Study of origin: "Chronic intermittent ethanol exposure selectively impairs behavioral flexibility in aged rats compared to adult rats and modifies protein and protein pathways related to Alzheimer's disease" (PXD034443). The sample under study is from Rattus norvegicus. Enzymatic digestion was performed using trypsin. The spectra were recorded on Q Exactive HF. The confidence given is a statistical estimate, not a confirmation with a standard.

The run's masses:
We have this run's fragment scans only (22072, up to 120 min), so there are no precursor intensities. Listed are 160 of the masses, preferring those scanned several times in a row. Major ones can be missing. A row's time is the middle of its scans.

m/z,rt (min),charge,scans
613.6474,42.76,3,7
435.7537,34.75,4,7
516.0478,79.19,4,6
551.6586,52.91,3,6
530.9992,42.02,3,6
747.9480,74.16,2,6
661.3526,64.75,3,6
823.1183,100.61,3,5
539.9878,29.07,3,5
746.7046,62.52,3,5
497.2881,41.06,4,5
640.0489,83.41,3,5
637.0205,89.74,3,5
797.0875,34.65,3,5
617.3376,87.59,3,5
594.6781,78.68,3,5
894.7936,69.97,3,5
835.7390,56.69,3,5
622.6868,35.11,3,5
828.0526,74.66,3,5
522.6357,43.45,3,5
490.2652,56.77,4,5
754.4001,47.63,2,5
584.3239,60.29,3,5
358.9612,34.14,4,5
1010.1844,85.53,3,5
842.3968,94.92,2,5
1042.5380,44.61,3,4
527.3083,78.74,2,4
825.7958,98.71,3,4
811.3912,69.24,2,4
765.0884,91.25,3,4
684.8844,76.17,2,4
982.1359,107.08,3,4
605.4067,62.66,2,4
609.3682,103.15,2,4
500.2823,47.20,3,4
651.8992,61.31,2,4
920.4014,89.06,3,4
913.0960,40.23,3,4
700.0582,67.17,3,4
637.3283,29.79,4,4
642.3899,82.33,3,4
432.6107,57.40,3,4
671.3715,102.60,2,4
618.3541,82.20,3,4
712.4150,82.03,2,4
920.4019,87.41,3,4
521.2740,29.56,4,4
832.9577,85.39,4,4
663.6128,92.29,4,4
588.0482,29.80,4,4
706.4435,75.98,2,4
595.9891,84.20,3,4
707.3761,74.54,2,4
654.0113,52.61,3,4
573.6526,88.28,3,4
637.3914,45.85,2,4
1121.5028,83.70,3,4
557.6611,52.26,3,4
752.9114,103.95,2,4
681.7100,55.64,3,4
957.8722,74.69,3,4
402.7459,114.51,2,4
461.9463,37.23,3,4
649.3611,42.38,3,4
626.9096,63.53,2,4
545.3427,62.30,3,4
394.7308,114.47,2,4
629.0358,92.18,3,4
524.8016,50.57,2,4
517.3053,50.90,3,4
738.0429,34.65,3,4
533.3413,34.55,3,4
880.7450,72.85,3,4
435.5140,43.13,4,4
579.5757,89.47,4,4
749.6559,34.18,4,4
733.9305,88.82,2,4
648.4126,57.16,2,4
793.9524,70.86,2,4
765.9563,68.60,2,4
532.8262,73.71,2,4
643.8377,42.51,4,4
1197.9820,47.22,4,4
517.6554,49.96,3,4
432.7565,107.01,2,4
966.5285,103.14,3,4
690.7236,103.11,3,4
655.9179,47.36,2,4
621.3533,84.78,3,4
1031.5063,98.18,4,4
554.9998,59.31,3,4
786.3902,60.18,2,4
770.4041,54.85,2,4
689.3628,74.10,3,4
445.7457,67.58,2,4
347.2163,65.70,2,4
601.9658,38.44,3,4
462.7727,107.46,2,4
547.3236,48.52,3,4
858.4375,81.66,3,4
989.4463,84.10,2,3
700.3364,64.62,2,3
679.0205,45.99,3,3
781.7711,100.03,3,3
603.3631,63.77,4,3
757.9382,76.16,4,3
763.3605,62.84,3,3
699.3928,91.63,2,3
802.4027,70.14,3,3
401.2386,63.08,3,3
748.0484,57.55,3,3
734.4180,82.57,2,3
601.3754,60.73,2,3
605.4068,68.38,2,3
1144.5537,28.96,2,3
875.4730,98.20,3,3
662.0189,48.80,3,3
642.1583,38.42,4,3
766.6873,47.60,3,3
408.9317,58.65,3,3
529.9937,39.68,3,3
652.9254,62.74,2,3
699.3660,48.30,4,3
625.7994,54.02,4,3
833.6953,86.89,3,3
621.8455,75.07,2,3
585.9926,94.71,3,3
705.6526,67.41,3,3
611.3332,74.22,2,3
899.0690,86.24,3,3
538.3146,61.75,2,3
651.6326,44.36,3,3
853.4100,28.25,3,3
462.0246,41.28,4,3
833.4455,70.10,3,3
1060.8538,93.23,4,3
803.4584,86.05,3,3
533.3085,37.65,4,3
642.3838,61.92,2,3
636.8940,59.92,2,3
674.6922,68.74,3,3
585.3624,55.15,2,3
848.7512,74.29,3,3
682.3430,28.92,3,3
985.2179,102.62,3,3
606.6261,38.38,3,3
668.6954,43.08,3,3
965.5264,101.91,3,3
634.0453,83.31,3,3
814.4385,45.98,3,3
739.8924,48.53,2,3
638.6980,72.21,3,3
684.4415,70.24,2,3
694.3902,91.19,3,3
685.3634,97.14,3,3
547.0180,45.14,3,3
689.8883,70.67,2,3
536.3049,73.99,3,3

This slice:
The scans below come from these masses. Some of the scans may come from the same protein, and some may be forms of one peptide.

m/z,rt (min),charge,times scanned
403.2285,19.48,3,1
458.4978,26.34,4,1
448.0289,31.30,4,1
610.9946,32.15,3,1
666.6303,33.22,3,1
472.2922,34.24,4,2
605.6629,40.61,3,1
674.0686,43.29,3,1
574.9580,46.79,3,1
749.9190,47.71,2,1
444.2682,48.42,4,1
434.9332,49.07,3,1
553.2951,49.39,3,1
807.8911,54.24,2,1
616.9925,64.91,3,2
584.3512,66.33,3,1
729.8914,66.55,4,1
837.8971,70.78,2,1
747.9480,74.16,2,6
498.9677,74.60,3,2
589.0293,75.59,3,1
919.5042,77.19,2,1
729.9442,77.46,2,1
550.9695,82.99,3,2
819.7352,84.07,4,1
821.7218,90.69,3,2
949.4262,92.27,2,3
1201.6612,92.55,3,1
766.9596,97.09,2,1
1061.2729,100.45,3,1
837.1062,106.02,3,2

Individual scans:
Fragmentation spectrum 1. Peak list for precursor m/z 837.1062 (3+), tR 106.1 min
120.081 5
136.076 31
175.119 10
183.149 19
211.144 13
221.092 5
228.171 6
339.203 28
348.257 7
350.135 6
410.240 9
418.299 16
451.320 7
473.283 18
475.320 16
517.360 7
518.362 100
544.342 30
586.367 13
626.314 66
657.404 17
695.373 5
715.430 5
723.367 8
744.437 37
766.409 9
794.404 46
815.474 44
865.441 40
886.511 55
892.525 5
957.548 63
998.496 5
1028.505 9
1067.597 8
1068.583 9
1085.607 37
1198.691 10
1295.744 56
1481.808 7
Assigned peaks:
y1: 175.119
y5: 473.283
y6: 586.367
y7: 657.404
y8: 744.437
y9: 815.474
y10: 886.511
y11: 957.548
y12: 1085.607
y13: 1198.691
y14: 1295.744
y16: 1481.808
b1: 418.299
b2: 475.320
b3: 626.314
b4: 723.367
b5: 794.404
b6: 865.441
b7: 1028.505
y12-H2O: 1067.597
y12-NH3: 1068.583
a4: 695.373
a5: 766.409
PL-CO internal: 183.149
PL internal: 211.144
YG internal: 221.092
PLQ internal: 339.203
YGE internal: 350.135
PLQA internal: 410.240
Imm-Y: 136.076
Best candidate: (+304.21)-LGC(+47.98)PAAYGEPLQAAASALGAAVR
How sure: good
From: 40-kDa huntingtin-associated protein (F8a1, M0RDU0)

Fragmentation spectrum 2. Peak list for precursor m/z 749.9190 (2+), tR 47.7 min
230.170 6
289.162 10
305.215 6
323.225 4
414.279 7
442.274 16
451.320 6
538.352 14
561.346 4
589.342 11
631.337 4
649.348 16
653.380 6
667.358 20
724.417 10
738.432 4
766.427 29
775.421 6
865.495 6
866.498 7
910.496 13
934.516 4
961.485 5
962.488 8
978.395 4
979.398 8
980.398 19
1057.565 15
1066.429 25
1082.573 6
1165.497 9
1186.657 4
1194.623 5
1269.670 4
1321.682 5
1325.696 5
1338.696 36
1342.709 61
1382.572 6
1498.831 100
Assigned peaks:
y1: 451.320
y2: 538.352
y3: 653.380
y4: 724.417
y5: 910.496
y6: 1057.565
b1: 442.274
b2: 589.342
b3: 775.421
b5: 961.485
a1: 414.279
a2: 561.346
prec: 1498.831
tag ion: 305.215
Best candidate: (+304.21)-HFWADSK(+304.21)
How sure: firm
From: Cytochrome b5 type B (Cyb5b, P04166)

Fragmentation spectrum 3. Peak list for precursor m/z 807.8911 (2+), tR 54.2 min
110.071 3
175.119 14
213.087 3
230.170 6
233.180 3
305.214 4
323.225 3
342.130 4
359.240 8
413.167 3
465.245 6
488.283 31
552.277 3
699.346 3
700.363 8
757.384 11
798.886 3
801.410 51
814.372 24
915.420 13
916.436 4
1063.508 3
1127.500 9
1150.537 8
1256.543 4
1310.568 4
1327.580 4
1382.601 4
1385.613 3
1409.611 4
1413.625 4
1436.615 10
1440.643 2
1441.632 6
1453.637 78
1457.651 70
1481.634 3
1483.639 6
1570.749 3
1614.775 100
Assigned peaks:
y1: 175.119
y3: 359.240
y4: 488.283
y6: 700.363
y7: 801.410
y8: 916.436
y9: 1063.508
y10: 1150.537
b1: 465.245
b2: 552.277
b3: 699.346
b4: 814.372
b5: 915.420
b7: 1127.500
b8: 1256.543
b9: 1327.580
prec-H2O^2+: 798.886
prec: 1614.775
PDE internal: 342.130
PDEA internal: 413.167
tag ion: 305.214
Best candidate: (+304.21)-C(+57.02)SFDTPDEAIR
How sure: firm
From: 4-aminobutyrate aminotransferase, mitochondrial (Abat, P50554)

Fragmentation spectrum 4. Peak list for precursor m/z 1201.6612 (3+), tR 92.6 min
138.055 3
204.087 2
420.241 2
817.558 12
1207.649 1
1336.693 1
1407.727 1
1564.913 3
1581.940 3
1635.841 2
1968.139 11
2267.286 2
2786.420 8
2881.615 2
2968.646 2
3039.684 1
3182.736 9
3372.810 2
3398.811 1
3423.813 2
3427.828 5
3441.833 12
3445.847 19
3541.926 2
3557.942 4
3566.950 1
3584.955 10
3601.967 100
Assigned peaks:
y4: 817.558
y11: 1581.940
y14: 1968.139
y17: 2267.286
y23: 2881.615
y24: 2968.646
y25: 3039.684
b1: 420.241
b10: 1207.649
b11: 1336.693
b12: 1407.727
b14: 1635.841
b24: 2786.420
y11-NH3: 1564.913
Best candidate: (+304.21)-DGSASGTTLLEALDC(+57.02)ILPPTRPTDK(+304.21)PLR
How sure: good
From: Elongation factor 1-alpha 1 (Eef1a1, P62630)

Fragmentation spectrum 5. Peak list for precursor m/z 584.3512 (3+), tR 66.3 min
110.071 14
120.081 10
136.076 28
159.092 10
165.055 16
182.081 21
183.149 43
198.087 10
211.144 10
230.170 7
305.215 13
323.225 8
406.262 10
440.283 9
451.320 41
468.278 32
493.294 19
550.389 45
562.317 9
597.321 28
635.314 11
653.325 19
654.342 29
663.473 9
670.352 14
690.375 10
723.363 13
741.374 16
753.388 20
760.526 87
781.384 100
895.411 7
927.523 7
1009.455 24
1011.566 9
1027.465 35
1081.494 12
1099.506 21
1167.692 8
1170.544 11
Assigned peaks:
y1: 451.320
y2: 550.389
y3: 663.473
y4: 760.526
b1: 406.262
b2: 493.294
b3: 653.325
b4: 781.384
b3-H2O: 635.314
a4: 753.388
PI-CO internal: 183.149
PI internal: 211.144
tag ion: 305.215
Best candidate: (+304.21)-TSC(+57.02)QPIPIVK(+304.21)
How sure: firm
From: Metabotropic glutamate receptor 4 (Grm4, P31423)

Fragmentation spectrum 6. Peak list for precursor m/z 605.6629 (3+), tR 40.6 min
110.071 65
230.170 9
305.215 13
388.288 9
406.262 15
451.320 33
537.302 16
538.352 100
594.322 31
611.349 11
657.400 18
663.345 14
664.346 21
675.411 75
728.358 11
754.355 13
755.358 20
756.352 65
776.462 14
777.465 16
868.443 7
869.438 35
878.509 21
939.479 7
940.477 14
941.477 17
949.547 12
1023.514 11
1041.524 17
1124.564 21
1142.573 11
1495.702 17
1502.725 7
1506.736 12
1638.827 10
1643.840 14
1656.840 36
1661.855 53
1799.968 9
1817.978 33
Assigned peaks:
y1: 451.320
y2: 538.352
y3: 675.411
y4: 776.462
b1: 406.262
b2: 537.302
b3: 594.322
b4: 754.355
y3-H2O: 657.400
Imm-H: 110.071
tag ion: 305.215
Best candidate: (+304.21)-TMGC(+57.02)LATTHSK(+304.21)
How sure: firm
From: 4-aminobutyrate aminotransferase, mitochondrial (Abat, P50554)

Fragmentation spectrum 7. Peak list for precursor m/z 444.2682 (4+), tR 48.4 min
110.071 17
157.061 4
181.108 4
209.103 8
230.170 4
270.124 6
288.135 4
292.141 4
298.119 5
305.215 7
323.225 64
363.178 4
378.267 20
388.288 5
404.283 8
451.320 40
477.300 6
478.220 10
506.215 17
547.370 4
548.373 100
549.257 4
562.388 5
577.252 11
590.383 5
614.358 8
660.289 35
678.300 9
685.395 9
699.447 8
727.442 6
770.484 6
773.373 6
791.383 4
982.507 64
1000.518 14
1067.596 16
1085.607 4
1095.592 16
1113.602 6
Assigned peaks:
y1: 451.320
y2: 548.373
b6: 1000.518
b7: 1113.602
b6-H2O: 982.507
b7-H2O: 1095.592
a7: 1085.607
AH-CO internal: 181.108
AH internal: 209.103
Imm-H: 110.071
tag ion: 305.215
Best candidate: (+304.21)-EWAHATIIPK(+304.21)
How sure: good
From: Protein phosphatase 2 scaffold subunit A alpha (Ppp2r1a, A0ABK0M661)

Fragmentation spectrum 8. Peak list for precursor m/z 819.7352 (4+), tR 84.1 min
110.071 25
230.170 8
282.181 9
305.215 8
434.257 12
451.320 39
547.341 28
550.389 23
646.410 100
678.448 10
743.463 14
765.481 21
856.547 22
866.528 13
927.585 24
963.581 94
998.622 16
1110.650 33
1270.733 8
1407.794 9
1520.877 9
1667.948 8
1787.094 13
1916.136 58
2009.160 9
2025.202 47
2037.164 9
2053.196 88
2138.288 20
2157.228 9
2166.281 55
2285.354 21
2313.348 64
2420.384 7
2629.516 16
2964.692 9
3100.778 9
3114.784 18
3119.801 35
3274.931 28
Assigned peaks:
y1: 451.320
y2: 550.389
y3: 678.448
y4: 765.481
y5: 866.528
y6: 963.581
y7: 1110.650
y12: 2037.164
y16: 2420.384
b1: 434.257
b2: 547.341
b3: 646.410
b4: 743.463
b5: 856.547
b6: 927.585
b7: 998.622
b11: 1787.094
b12: 1916.136
b13: 2053.196
b14: 2166.281
b15: 2313.348
a13: 2025.202
a14: 2138.288
a15: 2285.354
PIA internal: 282.181
Imm-H: 110.071
tag ion: 305.215
Best candidate: (+304.21)-ELVPIAAQLDK(+304.21)EHLFPTSQVK(+304.21)
How sure: firm
From: Short-chain specific acyl-CoA dehydrogenase, mitochondrial (Acads, P15651)

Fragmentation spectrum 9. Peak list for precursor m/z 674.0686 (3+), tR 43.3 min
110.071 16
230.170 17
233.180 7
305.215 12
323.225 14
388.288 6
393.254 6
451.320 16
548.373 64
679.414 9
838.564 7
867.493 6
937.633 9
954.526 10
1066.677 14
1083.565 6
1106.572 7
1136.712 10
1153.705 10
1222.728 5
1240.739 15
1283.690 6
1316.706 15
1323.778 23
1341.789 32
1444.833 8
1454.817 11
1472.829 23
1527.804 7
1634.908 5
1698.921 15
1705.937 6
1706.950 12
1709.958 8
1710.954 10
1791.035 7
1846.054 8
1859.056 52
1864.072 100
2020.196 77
Assigned peaks:
y1: 451.320
y2: 548.373
y3: 679.414
y5: 867.493
y6: 954.526
y7: 1083.565
y9: 1283.690
b2: 838.564
b3: 937.633
b4: 1066.677
b5: 1153.705
b6: 1240.739
b7: 1341.789
b8: 1472.829
b6-H2O: 1222.728
b7-H2O: 1323.778
b8-H2O: 1454.817
a8: 1444.833
prec: 2020.196
tag ion: 305.215
Best candidate: (+304.21)-K(+304.21)TVESSTMPK(+304.21)
How sure: firm
From: Peroxisomal membrane protein PEX13 (Pex13, D4A2Y9)

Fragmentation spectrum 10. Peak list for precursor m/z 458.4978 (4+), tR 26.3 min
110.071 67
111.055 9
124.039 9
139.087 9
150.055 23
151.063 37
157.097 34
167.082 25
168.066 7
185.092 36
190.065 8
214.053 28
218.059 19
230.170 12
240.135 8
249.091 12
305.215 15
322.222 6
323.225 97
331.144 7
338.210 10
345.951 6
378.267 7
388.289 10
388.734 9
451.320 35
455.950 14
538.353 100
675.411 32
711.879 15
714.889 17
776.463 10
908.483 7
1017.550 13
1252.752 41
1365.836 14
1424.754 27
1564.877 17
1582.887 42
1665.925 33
Compared with scan 6, this peptide measures about 16.00 Da heavier. Shared peaks include that scan's y1, y2, y3 and y4.
Assigned peaks:
y1: 451.320
y2: 538.353
y3: 675.411
y3^2+: 338.210
y4: 776.463
y4^2+: 388.734
a1: 378.267
GC(+57.02)L internal: 331.144
Imm-H: 110.071
tag ion: 305.215
Best candidate: (+304.21)-TM(+15.99)GC(+57.02)LATTHSK(+304.21)
How sure: good
From: 4-aminobutyrate aminotransferase, mitochondrial (Abat, P50554)

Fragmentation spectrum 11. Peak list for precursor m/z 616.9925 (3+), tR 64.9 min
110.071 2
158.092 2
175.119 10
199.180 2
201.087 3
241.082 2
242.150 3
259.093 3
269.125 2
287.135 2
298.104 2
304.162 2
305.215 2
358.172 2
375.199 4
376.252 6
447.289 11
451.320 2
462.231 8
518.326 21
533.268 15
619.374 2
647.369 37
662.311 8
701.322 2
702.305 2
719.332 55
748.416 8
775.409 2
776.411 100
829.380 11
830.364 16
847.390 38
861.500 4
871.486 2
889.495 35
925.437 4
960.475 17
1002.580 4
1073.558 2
Assigned peaks:
y1: 175.119
y2: 304.162
y3: 375.199
y4: 462.231
y5: 533.268
y6: 662.311
y7: 719.332
y8: 847.390
y9: 960.475
y10: 1073.558
b1: 376.252
b2: 447.289
b3: 518.326
b4: 647.369
b5: 776.411
b6: 889.495
b7: 1002.580
y1-NH3: 158.092
y2-NH3: 287.135
y3-NH3: 358.172
y7-H2O: 701.322
y7-NH3: 702.305
y8-H2O: 829.380
y8-NH3: 830.364
b6-H2O: 871.486
a4: 619.374
a5: 748.416
a6: 861.500
AE internal: 201.087
EE-H2O internal: 241.082
LQ internal: 242.150
EE internal: 259.093
tag ion: 305.215
Best candidate: (+304.21)-AAAEELLQGEASAER
How sure: firm
From: Tubulin-specific chaperone C (Tbcc, M0R7S2)

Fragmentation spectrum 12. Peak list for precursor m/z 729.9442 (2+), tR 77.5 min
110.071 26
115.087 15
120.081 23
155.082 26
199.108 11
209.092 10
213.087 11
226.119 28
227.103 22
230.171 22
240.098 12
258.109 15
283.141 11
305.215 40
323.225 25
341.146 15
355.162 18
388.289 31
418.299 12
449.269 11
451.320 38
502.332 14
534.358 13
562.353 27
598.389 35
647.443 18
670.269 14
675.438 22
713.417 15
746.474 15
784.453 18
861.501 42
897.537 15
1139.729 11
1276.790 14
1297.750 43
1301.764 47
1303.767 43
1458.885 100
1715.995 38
Assigned peaks:
y1: 451.320
y2: 598.389
y3: 713.417
y4: 784.453
y5: 897.537
b2: 449.269
b3: 562.353
b4: 675.438
b5: 746.474
b6: 861.501
a3: 534.358
a4: 647.443
prec: 1458.885
Imm-F: 120.081
tag ion: 305.215
Best candidate: (+304.21)-SGILADFK(+304.21)
How sure: firm
From: 4-aminobutyrate aminotransferase, mitochondrial (Abat, P50554)

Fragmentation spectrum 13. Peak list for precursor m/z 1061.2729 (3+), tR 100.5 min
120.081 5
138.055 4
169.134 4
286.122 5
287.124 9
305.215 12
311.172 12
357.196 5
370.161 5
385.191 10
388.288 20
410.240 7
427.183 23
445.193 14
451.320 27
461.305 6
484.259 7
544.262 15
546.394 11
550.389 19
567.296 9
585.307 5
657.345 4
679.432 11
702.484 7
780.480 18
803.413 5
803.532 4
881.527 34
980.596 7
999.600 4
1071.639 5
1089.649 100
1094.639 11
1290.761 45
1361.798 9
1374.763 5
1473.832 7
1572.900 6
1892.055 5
Assigned peaks:
y1: 451.320
y2: 550.389
y3: 679.432
y4: 780.480
y5: 881.527
y6: 980.596
y7: 1094.639
y9: 1290.761
y10: 1361.798
b10: 1374.763
b11: 1473.832
b12: 1572.900
b15: 1892.055
PVN internal: 311.172
PVNV internal: 410.240
Imm-F: 120.081
tag ion: 305.215
Best candidate: (+304.21)-VETGVLK(+42.01)P(+15.99)GMVVTFAPVNVTTEVK(+304.21)
How sure: tentative
Could also be: (+304.21)-VETGVLK(+42.01)PGM(+15.99)VVTFAPVNVTTEVK(+304.21) (speculative)
Too few site-determining ions to place the modification firmly.
From: Elongation factor 1-alpha 1 (Eef1a1, P62630)

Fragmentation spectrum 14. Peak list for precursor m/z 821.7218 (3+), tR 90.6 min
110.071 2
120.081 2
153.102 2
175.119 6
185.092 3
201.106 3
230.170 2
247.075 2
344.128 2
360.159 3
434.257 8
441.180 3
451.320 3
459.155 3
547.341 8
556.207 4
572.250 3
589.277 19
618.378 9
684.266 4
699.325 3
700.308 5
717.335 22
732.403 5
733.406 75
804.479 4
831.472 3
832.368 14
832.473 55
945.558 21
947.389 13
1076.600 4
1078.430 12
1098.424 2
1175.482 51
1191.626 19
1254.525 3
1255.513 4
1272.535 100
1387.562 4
Assigned peaks:
y1: 175.119
y5: 589.277
y6: 717.335
y7: 832.368
y8: 947.389
y9: 1078.430
y10: 1175.482
y11: 1272.535
y12: 1387.562
b1: 434.257
b2: 547.341
b3: 618.378
b4: 733.406
b5: 832.473
b6: 945.558
b7: 1076.600
b8: 1191.626
y5-NH3: 572.250
y6-H2O: 699.325
y6-NH3: 700.308
y11-H2O: 1254.525
y11-NH3: 1255.513
a5: 804.479
MD internal: 247.075
MDP internal: 344.128
LMD internal: 360.159
MDPP internal: 441.180
PMDD internal: 459.155
PPMDD internal: 556.207
PPMDDQ internal: 684.266
Best candidate: (+304.21)-ELADVLMDPPMDDQPGMER
How sure: firm
From: RAB GTPase activating protein 1 (Rabgap1, D3ZX42)

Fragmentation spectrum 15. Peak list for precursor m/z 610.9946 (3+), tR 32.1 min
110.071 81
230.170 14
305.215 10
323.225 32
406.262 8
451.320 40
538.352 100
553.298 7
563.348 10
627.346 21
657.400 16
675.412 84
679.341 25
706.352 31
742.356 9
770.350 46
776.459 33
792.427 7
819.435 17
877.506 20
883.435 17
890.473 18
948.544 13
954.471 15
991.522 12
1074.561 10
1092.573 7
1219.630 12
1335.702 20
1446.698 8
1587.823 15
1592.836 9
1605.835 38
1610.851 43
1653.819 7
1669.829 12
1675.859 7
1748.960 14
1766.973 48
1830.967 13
Same neutral mass as scan 10, in a different charge state, but 6 min later. Shared peaks include that scan's y1, y2, y3 and y4.
Assigned peaks:
y1: 451.320
y2: 538.352
y3: 675.412
y4: 776.459
y5: 877.506
y6: 948.544
b1: 406.262
b2: 553.298
b4: 770.350
b5: 883.435
b6: 954.471
y3-H2O: 657.400
b4-CH4SO: 706.352
b5-CH4SO: 819.435
b6-CH4SO: 890.473
b7-CH4SO: 991.522
b8-CH4SO: 1092.573
a4: 742.356
prec: 1830.967
Imm-H: 110.071
tag ion: 305.215
Best candidate: (+304.21)-TM(+15.99)GC(+57.02)LATTHSK(+304.21)
How sure: firm
From: 4-aminobutyrate aminotransferase, mitochondrial (Abat, P50554)

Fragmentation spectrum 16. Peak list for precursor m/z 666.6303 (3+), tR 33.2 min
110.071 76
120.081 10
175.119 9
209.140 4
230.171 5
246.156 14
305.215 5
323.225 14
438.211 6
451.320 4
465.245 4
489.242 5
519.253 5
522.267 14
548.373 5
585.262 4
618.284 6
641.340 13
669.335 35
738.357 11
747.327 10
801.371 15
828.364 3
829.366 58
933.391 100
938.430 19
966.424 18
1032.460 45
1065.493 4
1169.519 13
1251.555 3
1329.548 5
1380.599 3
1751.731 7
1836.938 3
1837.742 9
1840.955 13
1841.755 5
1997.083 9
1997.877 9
Assigned peaks:
y1: 175.119
y2: 246.156
y4: 489.242
y5: 618.284
y6: 747.327
y8: 933.391
y9: 1032.460
y10: 1169.519
y10^2+: 585.262
y11: 1329.548
b1: 465.245
b2: 522.267
b3: 669.335
b4: 829.366
b5: 966.424
b6: 1065.493
b8: 1251.555
b9: 1380.599
a3: 641.340
a4: 801.371
a5: 938.430
prec: 1997.877
Imm-H: 110.071
Imm-F: 120.081
tag ion: 305.215
Best candidate: (+304.21)-C(+57.02)GFC(+57.02)HVGEEENEAR
How sure: firm
From: PHD finger protein 6 (Phf6, A6KUK6)

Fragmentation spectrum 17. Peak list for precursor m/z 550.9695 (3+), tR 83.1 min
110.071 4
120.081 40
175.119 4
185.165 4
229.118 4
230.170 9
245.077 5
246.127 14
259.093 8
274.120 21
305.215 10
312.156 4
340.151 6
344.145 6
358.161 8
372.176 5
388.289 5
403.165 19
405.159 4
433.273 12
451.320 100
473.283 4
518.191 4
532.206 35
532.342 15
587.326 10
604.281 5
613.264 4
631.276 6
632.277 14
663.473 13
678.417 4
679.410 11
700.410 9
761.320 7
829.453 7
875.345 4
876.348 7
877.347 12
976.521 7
Assigned peaks:
y1: 451.320
y3: 663.473
b2: 274.120
b3: 403.165
b4: 532.206
b5: 631.276
b7: 875.345
b5-H2O: 613.264
a2: 246.127
EV internal: 229.118
ED internal: 245.077
EE internal: 259.093
EEV-H2O internal: 340.151
VED internal: 344.145
EEV internal: 358.161
LEE internal: 372.176
tag ion: 305.215
Best candidate: C(+57.02)LEEVEDLIVK(+304.21)
How sure: firm
From: 4-aminobutyrate aminotransferase, mitochondrial (Abat, P50554)

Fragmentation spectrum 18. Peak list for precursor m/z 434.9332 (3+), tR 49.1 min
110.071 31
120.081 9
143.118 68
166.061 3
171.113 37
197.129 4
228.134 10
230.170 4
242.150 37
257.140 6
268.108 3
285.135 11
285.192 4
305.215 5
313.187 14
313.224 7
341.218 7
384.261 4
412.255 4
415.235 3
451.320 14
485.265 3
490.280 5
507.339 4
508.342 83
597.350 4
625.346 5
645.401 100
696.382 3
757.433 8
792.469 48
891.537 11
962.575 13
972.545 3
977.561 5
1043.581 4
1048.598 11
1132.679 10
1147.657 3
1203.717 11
Assigned peaks:
y1: 451.320
y2: 508.342
y3: 645.401
y4: 792.469
y5: 891.537
y6: 962.575
y8: 1132.679
y9: 1203.717
b2: 171.113
b3: 228.134
b4: 341.218
b5: 412.255
a2: 143.118
a4: 313.224
a5: 384.261
AGL internal: 242.150
FH-CO internal: 257.140
FH internal: 285.135
AGLA internal: 313.187
Imm-H: 110.071
Imm-F: 120.081
tag ion: 305.215
Best candidate: VAGLAVFHGK(+304.21)
How sure: firm
From: E3 ubiquitin-protein ligase NEDD4-like (Nedd4l, D7NIW0)

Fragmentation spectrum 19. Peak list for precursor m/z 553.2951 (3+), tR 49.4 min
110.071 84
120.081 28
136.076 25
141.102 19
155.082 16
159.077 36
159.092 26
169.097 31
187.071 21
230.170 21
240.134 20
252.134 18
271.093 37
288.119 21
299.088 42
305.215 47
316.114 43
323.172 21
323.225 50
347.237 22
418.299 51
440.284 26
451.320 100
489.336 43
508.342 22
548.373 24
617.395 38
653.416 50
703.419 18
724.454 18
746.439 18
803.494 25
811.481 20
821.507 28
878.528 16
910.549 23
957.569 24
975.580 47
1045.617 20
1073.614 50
Assigned peaks: none made
Best candidate: unknown

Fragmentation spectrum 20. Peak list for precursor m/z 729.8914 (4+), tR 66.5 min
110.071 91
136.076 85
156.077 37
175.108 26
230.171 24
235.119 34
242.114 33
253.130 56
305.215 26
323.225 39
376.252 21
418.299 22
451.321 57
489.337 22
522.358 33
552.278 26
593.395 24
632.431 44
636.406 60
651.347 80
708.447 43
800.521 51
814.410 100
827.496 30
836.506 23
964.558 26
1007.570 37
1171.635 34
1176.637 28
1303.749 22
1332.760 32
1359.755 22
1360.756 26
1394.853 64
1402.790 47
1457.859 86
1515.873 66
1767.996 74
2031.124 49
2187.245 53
Assigned peaks:
y1: 451.321
y2: 522.358
y3: 593.395
b2: 552.278
b3: 651.347
b4: 814.410
Imm-Y: 136.076
tag ion: 305.215
Best candidate: (+304.21)-C(+57.02)SVYPLTFDK(+304.21)NENM(+15.99)AAK(+304.21)
How sure: good
From: Guanine nucleotide-binding protein subunit beta-5 (Gnb5, P62882)

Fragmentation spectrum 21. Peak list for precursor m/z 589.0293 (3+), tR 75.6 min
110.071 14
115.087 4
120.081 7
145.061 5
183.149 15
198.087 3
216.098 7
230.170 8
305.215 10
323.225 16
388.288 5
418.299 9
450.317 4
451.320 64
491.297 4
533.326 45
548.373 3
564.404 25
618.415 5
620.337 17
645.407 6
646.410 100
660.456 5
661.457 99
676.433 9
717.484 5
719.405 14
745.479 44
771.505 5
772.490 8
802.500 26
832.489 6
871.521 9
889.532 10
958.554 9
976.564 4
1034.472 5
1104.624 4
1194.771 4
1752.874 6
Assigned peaks:
y1: 451.320
y2: 564.404
y3: 661.457
b1: 418.299
b2: 533.326
b3: 646.410
b4: 745.479
b5: 802.500
b6: 889.532
b7: 976.564
b8: 1104.624
y4-H2O: 771.505
y4-NH3: 772.490
b6-H2O: 871.521
b7-H2O: 958.554
a3: 618.415
a4: 717.484
GS internal: 145.061
SQ-H2O internal: 198.087
SQ internal: 216.098
tag ion: 305.215
Best candidate: (+304.21)-LDLVGSSQPIK(+304.21)
How sure: firm
From: ubiquitinyl hydrolase 1 (Usp24, A0A8I6A2B7)

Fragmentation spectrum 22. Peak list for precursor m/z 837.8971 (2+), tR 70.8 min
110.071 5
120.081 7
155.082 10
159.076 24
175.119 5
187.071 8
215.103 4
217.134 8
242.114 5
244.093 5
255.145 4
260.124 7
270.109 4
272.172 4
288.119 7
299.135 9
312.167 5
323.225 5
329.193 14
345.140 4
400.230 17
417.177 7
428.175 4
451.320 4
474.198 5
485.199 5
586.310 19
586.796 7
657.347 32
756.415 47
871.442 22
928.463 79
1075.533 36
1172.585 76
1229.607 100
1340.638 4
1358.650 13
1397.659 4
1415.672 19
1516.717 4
Assigned peaks:
y1: 175.119
y2: 272.172
y3: 329.193
y4: 400.230
y5: 586.310
y6: 657.347
y7: 756.415
y8: 871.442
y9: 928.463
y10: 1075.533
y11: 1172.585
y11^2+: 586.796
y12: 1229.607
y13: 1358.650
y14: 1415.672
y15: 1516.717
b2: 159.076
b3: 260.124
y2-NH3: 255.145
y3-NH3: 312.167
y13-H2O: 1340.638
y14-H2O: 1397.659
b3-H2O: 242.114
b4-H2O: 299.135
b5-H2O: 428.175
b6-H2O: 485.199
GP internal: 155.082
GE internal: 187.071
DV internal: 215.103
GEG internal: 244.093
TGE-H2O internal: 270.109
TGE internal: 288.119
TGEG internal: 345.140
PFGD internal: 417.177
Imm-F: 120.081
Best candidate: SATGEGPFGDVAWAGPR
How sure: firm
From: Potassium voltage-gated channel subfamily KQT member 2 (Kcnq2, O88943)

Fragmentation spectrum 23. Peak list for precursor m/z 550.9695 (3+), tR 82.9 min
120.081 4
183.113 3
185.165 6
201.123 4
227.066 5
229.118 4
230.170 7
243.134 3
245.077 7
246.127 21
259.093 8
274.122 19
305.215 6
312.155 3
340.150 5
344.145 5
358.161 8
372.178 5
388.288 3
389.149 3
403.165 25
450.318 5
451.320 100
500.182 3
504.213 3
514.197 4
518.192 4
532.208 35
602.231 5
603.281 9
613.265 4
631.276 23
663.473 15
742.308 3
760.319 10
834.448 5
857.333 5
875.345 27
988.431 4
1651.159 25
Same precursor as scan 17 and at about the same time. The peaks in common include that scan's b2, b3, b4, b5, b7, y1 and y3.
Assigned peaks:
y1: 451.320
y3: 663.473
b2: 274.122
b3: 403.165
b4: 532.208
b5: 631.276
b6: 760.319
b7: 875.345
b8: 988.431
b4-H2O: 514.197
b5-H2O: 613.265
b6-H2O: 742.308
b7-H2O: 857.333
a2: 246.127
a4: 504.213
a5: 603.281
EV-CO internal: 201.123
ED-H2O internal: 227.066
EV internal: 229.118
LE internal: 243.134
ED internal: 245.077
EE internal: 259.093
EEV-H2O internal: 340.150
VED internal: 344.145
EEV internal: 358.161
LEE internal: 372.178
tag ion: 305.215
Best candidate: C(+57.02)LEEVEDLIVK(+304.21)
How sure: firm
From: 4-aminobutyrate aminotransferase, mitochondrial (Abat, P50554)

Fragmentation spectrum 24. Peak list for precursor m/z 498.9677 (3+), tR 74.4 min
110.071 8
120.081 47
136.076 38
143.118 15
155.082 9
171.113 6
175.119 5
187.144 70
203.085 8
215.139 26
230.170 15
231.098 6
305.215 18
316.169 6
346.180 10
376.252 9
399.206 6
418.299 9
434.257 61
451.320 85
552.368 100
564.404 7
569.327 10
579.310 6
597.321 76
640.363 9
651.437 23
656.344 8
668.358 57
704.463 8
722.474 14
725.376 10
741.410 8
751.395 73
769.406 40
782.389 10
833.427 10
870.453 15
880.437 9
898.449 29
Assigned peaks:
y1: 451.320
y2: 552.368
y3: 651.437
y4: 722.474
b2: 215.139
b3: 346.180
y4-H2O: 704.463
b4-H2O: 399.206
b7-H2O: 656.344
a2: 187.144
LMA internal: 316.169
tag ion: 305.215
Best candidate: TLMALGSVAVTK(+304.21)
How sure: firm
From: Transgelin-3 (Tagln3, P37805)

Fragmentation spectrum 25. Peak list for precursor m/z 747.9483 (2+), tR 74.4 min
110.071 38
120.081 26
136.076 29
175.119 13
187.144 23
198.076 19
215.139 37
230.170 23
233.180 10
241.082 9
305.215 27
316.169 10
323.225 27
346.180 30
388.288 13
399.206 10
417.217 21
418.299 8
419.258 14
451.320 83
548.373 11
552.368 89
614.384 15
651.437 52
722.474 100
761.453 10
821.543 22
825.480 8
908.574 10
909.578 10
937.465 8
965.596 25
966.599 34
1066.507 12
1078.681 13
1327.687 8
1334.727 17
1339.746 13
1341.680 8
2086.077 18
The same neutral mass as scan 24, at another charge and at about the same time. The peaks in common include scan 24's b2, b3, y1, y2, y3 and y4.
Assigned peaks:
y1: 451.320
y2: 552.368
y3: 651.437
y4: 722.474
y5: 821.543
y6: 908.574
y7: 965.596
y8: 1078.681
b2: 215.139
b3: 346.180
b4: 417.217
b4-H2O: 399.206
a2: 187.144
LMA internal: 316.169
tag ion: 305.215
y6 isotope: 909.578
Best candidate: TLMALGSVAVTK(+304.21)
How sure: firm
From: Transgelin-3 (Tagln3, P37805)

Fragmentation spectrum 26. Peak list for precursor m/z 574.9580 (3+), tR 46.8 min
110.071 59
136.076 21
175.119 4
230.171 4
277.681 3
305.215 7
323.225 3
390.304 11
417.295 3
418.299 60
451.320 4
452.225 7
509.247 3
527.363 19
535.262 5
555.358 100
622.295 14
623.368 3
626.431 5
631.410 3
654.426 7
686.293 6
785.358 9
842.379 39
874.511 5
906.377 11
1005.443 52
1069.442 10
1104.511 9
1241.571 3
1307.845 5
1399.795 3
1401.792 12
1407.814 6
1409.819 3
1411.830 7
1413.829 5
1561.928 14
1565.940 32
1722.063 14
Assigned peaks:
y1: 175.119
y4: 452.225
y6: 686.293
y8: 906.377
y9: 1069.442
b1: 418.299
b2: 555.358
b3: 654.426
b5: 874.511
y5-CH4SO: 535.262
y6-CH4SO: 622.295
y7-CH4SO: 785.358
y8-CH4SO: 842.379
y9-CH4SO: 1005.443
y10-CH4SO: 1104.511
y11-CH4SO: 1241.571
a1: 390.304
a2: 527.363
a3: 626.431
Imm-H: 110.071
Imm-Y: 136.076
tag ion: 305.215
Best candidate: (+304.21)-IHVYGYSM(+15.99)GYGR
How sure: firm
From: 14 kDa phosphohistidine phosphatase (Phpt1, A6JT83)

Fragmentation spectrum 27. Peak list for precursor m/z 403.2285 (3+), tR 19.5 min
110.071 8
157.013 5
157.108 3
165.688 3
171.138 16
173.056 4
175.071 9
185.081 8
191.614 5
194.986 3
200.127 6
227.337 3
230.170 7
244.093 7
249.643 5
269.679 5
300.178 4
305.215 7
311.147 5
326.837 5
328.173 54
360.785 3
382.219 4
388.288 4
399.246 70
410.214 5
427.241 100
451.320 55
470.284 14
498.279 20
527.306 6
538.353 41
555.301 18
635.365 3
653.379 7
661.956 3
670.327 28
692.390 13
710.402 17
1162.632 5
Assigned peaks:
y1: 451.320
y2: 538.353
y2^2+: 269.679
y3: 653.379
y4: 710.402
b3: 328.173
b4: 427.241
b5: 498.279
b5^2+: 249.643
b6: 555.301
b7: 670.327
y3-H2O: 635.365
y4-H2O: 692.390
y5-H2O^2+: 382.219
b3-NH3: 311.147
b4-NH3: 410.214
a3: 300.178
a4: 399.246
a5: 470.284
a6: 527.306
GD internal: 173.056
AGD internal: 244.093
tag ion: 305.215
Best candidate: RGNVAGDSK(+304.21)
How sure: firm
From: Elongation factor 1-alpha 1 (Eef1a1, P62630)

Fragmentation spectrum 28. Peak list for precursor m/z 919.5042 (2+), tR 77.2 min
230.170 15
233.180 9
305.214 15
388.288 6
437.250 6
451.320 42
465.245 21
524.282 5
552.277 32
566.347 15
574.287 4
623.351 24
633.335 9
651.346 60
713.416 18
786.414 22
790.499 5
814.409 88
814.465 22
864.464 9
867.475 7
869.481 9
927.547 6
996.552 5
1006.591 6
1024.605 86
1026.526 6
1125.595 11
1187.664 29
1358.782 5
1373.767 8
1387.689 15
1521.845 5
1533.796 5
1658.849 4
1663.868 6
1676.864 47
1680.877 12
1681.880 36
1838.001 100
Compared with scan 20, this peptide measures about 1078.54 Da lighter. Recurring here: that scan's b2, b3, b4 and y1.
Assigned peaks:
y1: 451.320
y2: 566.347
y3: 713.416
y4: 814.465
y5: 927.547
y6: 1024.605
y7: 1187.664
y9: 1373.767
b1: 465.245
b2: 552.277
b3: 651.346
b4: 814.409
b7: 1125.595
b9: 1387.689
y6-H2O: 1006.591
b3-H2O: 633.335
a1: 437.250
a2: 524.282
a3: 623.351
a4: 786.414
prec: 1838.001
PLTFD internal: 574.287
tag ion: 305.214
Best candidate: (+304.21)-C(+57.02)SVYPLTFDK(+304.21)
How sure: firm
From: Guanine nucleotide-binding protein subunit beta-5 (Gnb5, P62882)

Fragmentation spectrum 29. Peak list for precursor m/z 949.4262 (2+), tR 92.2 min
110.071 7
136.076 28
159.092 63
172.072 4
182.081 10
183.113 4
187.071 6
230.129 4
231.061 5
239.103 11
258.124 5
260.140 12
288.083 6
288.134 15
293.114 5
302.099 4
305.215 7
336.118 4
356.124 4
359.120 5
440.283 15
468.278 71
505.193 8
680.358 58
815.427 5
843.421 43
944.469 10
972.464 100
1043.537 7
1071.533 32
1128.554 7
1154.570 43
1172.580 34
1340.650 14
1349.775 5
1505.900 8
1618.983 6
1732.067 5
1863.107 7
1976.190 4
Assigned peaks:
y1: 182.081
y2: 239.103
b1: 468.278
b3: 680.358
b4: 843.421
b5: 972.464
b6: 1071.533
b7: 1172.580
y3-H2O: 336.118
b7-H2O: 1154.570
b8-H2O: 1340.650
a1: 440.283
a4: 815.427
a5: 944.469
a6: 1043.537
AD internal: 187.071
WA-CO internal: 230.129
DD internal: 231.061
WA internal: 258.124
TW-CO internal: 260.140
DDG internal: 288.083
TW internal: 288.134
YE internal: 293.114
ADD internal: 302.099
ADDG internal: 359.120
PDYE internal: 505.193
Imm-Y: 136.076
Imm-W: 159.092
tag ion: 305.215
Best candidate: (+304.21)-YPDYEVTWADDGY
How sure: firm
From: 14 kDa phosphohistidine phosphatase (Phpt1, A6JT83)

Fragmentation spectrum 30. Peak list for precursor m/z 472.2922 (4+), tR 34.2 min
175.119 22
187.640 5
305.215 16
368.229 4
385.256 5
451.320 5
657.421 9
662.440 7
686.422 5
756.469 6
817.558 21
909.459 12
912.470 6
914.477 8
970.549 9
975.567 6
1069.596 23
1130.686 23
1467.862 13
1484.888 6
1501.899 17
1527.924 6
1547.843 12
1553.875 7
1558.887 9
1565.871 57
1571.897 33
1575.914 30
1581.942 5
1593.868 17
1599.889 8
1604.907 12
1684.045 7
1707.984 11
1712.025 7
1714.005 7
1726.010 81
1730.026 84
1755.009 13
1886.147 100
Assigned peaks:
y1: 175.119
y3: 385.256
y4: 817.558
y7: 1130.686
y10: 1484.888
b4: 756.469
b7: 1069.596
b8: 1501.899
b10: 1712.025
y3-NH3: 368.229
y10-NH3: 1467.862
a10: 1684.045
prec: 1886.147
tag ion: 305.215
Best candidate: (+304.21)-PPTRPTDK(+304.21)PLR
How sure: firm
From: Elongation factor 1-alpha 1 (Eef1a1, P62630) (or a close relative)

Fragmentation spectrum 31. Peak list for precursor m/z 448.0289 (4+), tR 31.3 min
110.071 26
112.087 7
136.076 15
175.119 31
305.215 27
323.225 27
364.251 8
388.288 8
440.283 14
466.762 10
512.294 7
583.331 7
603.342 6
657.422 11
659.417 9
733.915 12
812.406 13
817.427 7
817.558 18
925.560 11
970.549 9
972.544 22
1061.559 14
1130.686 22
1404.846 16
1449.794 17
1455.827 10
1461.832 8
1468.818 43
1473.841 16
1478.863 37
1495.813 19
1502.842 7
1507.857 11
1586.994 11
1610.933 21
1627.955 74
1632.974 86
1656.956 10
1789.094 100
Compared with scan 30, the neutral mass is about 97.05 Da lighter. The peaks in common include that scan's y1, y4 and y7. Shifted by that mass: scan 30's b4 to 659.417 (b3 here), b7 to 972.544 (b6 here), b8 to 1404.846 (b7 here).
Assigned peaks:
y1: 175.119
y4: 817.558
y7: 1130.686
b3: 659.417
b6: 972.544
b7: 1404.846
prec: 1789.094
Imm-R-NH3: 112.087
tag ion: 305.215
Best candidate: (+304.21)-PTRPTDK(+304.21)PLR
How sure: fair
From: Elongation factor 1-alpha 1 (Eef1a1, P62630) (or a close relative), if the peptide is right

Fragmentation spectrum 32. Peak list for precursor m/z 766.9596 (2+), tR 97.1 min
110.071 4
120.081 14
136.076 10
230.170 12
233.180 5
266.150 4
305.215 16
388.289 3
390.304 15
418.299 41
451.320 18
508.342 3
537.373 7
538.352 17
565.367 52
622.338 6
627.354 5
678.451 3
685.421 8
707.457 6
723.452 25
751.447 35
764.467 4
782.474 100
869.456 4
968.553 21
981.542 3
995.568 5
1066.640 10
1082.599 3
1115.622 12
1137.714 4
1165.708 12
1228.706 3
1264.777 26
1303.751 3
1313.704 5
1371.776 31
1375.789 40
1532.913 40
Assigned peaks:
y1: 451.320
y2: 538.352
y3: 685.421
y4: 782.474
y5: 968.553
y6: 1115.622
b1: 418.299
b2: 565.367
b3: 751.447
b5: 995.568
b6: 1082.599
y4-H2O: 764.467
a1: 390.304
a2: 537.373
a3: 723.452
prec: 1532.913
Imm-F: 120.081
tag ion: 305.215
Best candidate: (+304.21)-LFWPFSK(+304.21)
How sure: firm
From: RAB GTPase activating protein 1 (Rabgap1, D3ZX42)

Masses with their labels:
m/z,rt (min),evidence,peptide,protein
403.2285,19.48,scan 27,RGNVAGDSK(+304.21),Eef1a1
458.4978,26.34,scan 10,(+304.21)-TM(+15.99)GC(+57.02)LATTHSK(+304.21),Abat
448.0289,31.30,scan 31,(+304.21)-PTRPTDK(+304.21)PLR (uncertain),"Eef1a1 (or a close relative), if the peptide is right"
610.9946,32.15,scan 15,(+304.21)-TM(+15.99)GC(+57.02)LATTHSK(+304.21),Abat
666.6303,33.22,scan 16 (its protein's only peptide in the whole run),(+304.21)-C(+57.02)GFC(+57.02)HVGEEENEAR,Phf6 (rests on one peptide)
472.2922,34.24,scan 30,(+304.21)-PPTRPTDK(+304.21)PLR,Eef1a1 (or a close relative)
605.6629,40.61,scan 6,(+304.21)-TMGC(+57.02)LATTHSK(+304.21),Abat
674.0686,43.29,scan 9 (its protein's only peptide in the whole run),(+304.21)-K(+304.21)TVESSTMPK(+304.21),Pex13 (rests on one peptide)
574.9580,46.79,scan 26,(+304.21)-IHVYGYSM(+15.99)GYGR,Phpt1
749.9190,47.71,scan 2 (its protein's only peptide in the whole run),(+304.21)-HFWADSK(+304.21),Cyb5b (rests on one peptide)
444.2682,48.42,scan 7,(+304.21)-EWAHATIIPK(+304.21),Ppp2r1a
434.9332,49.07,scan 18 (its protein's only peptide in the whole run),VAGLAVFHGK(+304.21),Nedd4l (rests on one peptide)
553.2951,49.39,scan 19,unknown,-
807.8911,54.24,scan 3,(+304.21)-C(+57.02)SFDTPDEAIR,Abat
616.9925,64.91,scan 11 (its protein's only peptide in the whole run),(+304.21)-AAAEELLQGEASAER,Tbcc (rests on one peptide)
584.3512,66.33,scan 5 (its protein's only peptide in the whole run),(+304.21)-TSC(+57.02)QPIPIVK(+304.21),Grm4 (rests on one peptide)
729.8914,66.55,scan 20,(+304.21)-C(+57.02)SVYPLTFDK(+304.21)NENM(+15.99)AAK(+304.21),Gnb5
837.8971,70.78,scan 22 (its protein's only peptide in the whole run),SATGEGPFGDVAWAGPR,Kcnq2 (rests on one peptide)
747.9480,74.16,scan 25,TLMALGSVAVTK(+304.21),Tagln3
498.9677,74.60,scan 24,TLMALGSVAVTK(+304.21),Tagln3
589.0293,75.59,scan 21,(+304.21)-LDLVGSSQPIK(+304.21),Usp24
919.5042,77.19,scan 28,(+304.21)-C(+57.02)SVYPLTFDK(+304.21),Gnb5
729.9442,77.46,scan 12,(+304.21)-SGILADFK(+304.21),Abat
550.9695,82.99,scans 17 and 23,C(+57.02)LEEVEDLIVK(+304.21),Abat
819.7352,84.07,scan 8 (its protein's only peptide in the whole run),(+304.21)-ELVPIAAQLDK(+304.21)EHLFPTSQVK(+304.21),Acads (rests on one peptide)
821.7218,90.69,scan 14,(+304.21)-ELADVLMDPPMDDQPGMER,Rabgap1
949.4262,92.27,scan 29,(+304.21)-YPDYEVTWADDGY,Phpt1
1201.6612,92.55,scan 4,(+304.21)-DGSASGTTLLEALDC(+57.02)ILPPTRPTDK(+304.21)PLR,Eef1a1
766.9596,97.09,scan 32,(+304.21)-LFWPFSK(+304.21),Rabgap1
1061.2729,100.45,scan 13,(+304.21)-VETGVLK(+42.01)P(+15.99)GMVVTFAPVNVTTEVK(+304.21) (site uncertain),Eef1a1
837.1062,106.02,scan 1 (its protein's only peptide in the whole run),(+304.21)-LGC(+47.98)PAAYGEPLQAAASALGAAVR,F8a1 (rests on one peptide)

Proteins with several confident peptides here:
- Scans 3, 6, 10, 12, 15, 17 and 23: 4 peptides of 4-aminobutyrate aminotransferase, mitochondrial (Abat, P50554). These scans cover residues 221-231, 269-279, 440-450 and 493-500 of its 500 residues.
- Scans 4, 13, 27 and 30: 4 peptides of Elongation factor 1-alpha 1 (Eef1a1, P62630). These scans cover residues 220-247, 267-290 and 322-330 of its 462 residues. 1 of the peptides could also come from a close relative. Scan 31 may belong here too.
- Scans 14 and 32: 2 peptides of RAB GTPase activating protein 1 (Rabgap1, D3ZX42). These scans cover residues 63-81 and 435-441 of its 1065 residues.
- Scans 20 and 28: 2 peptides of Guanine nucleotide-binding protein subunit beta-5 (Gnb5, P62882). These scans cover residues 129-145 of its 353 residues.
- Scans 26 and 29: 2 peptides of 14 kDa phosphohistidine phosphatase (Phpt1, A6JT83). These scans cover residues 87-98 and 112-124 of its 124 residues.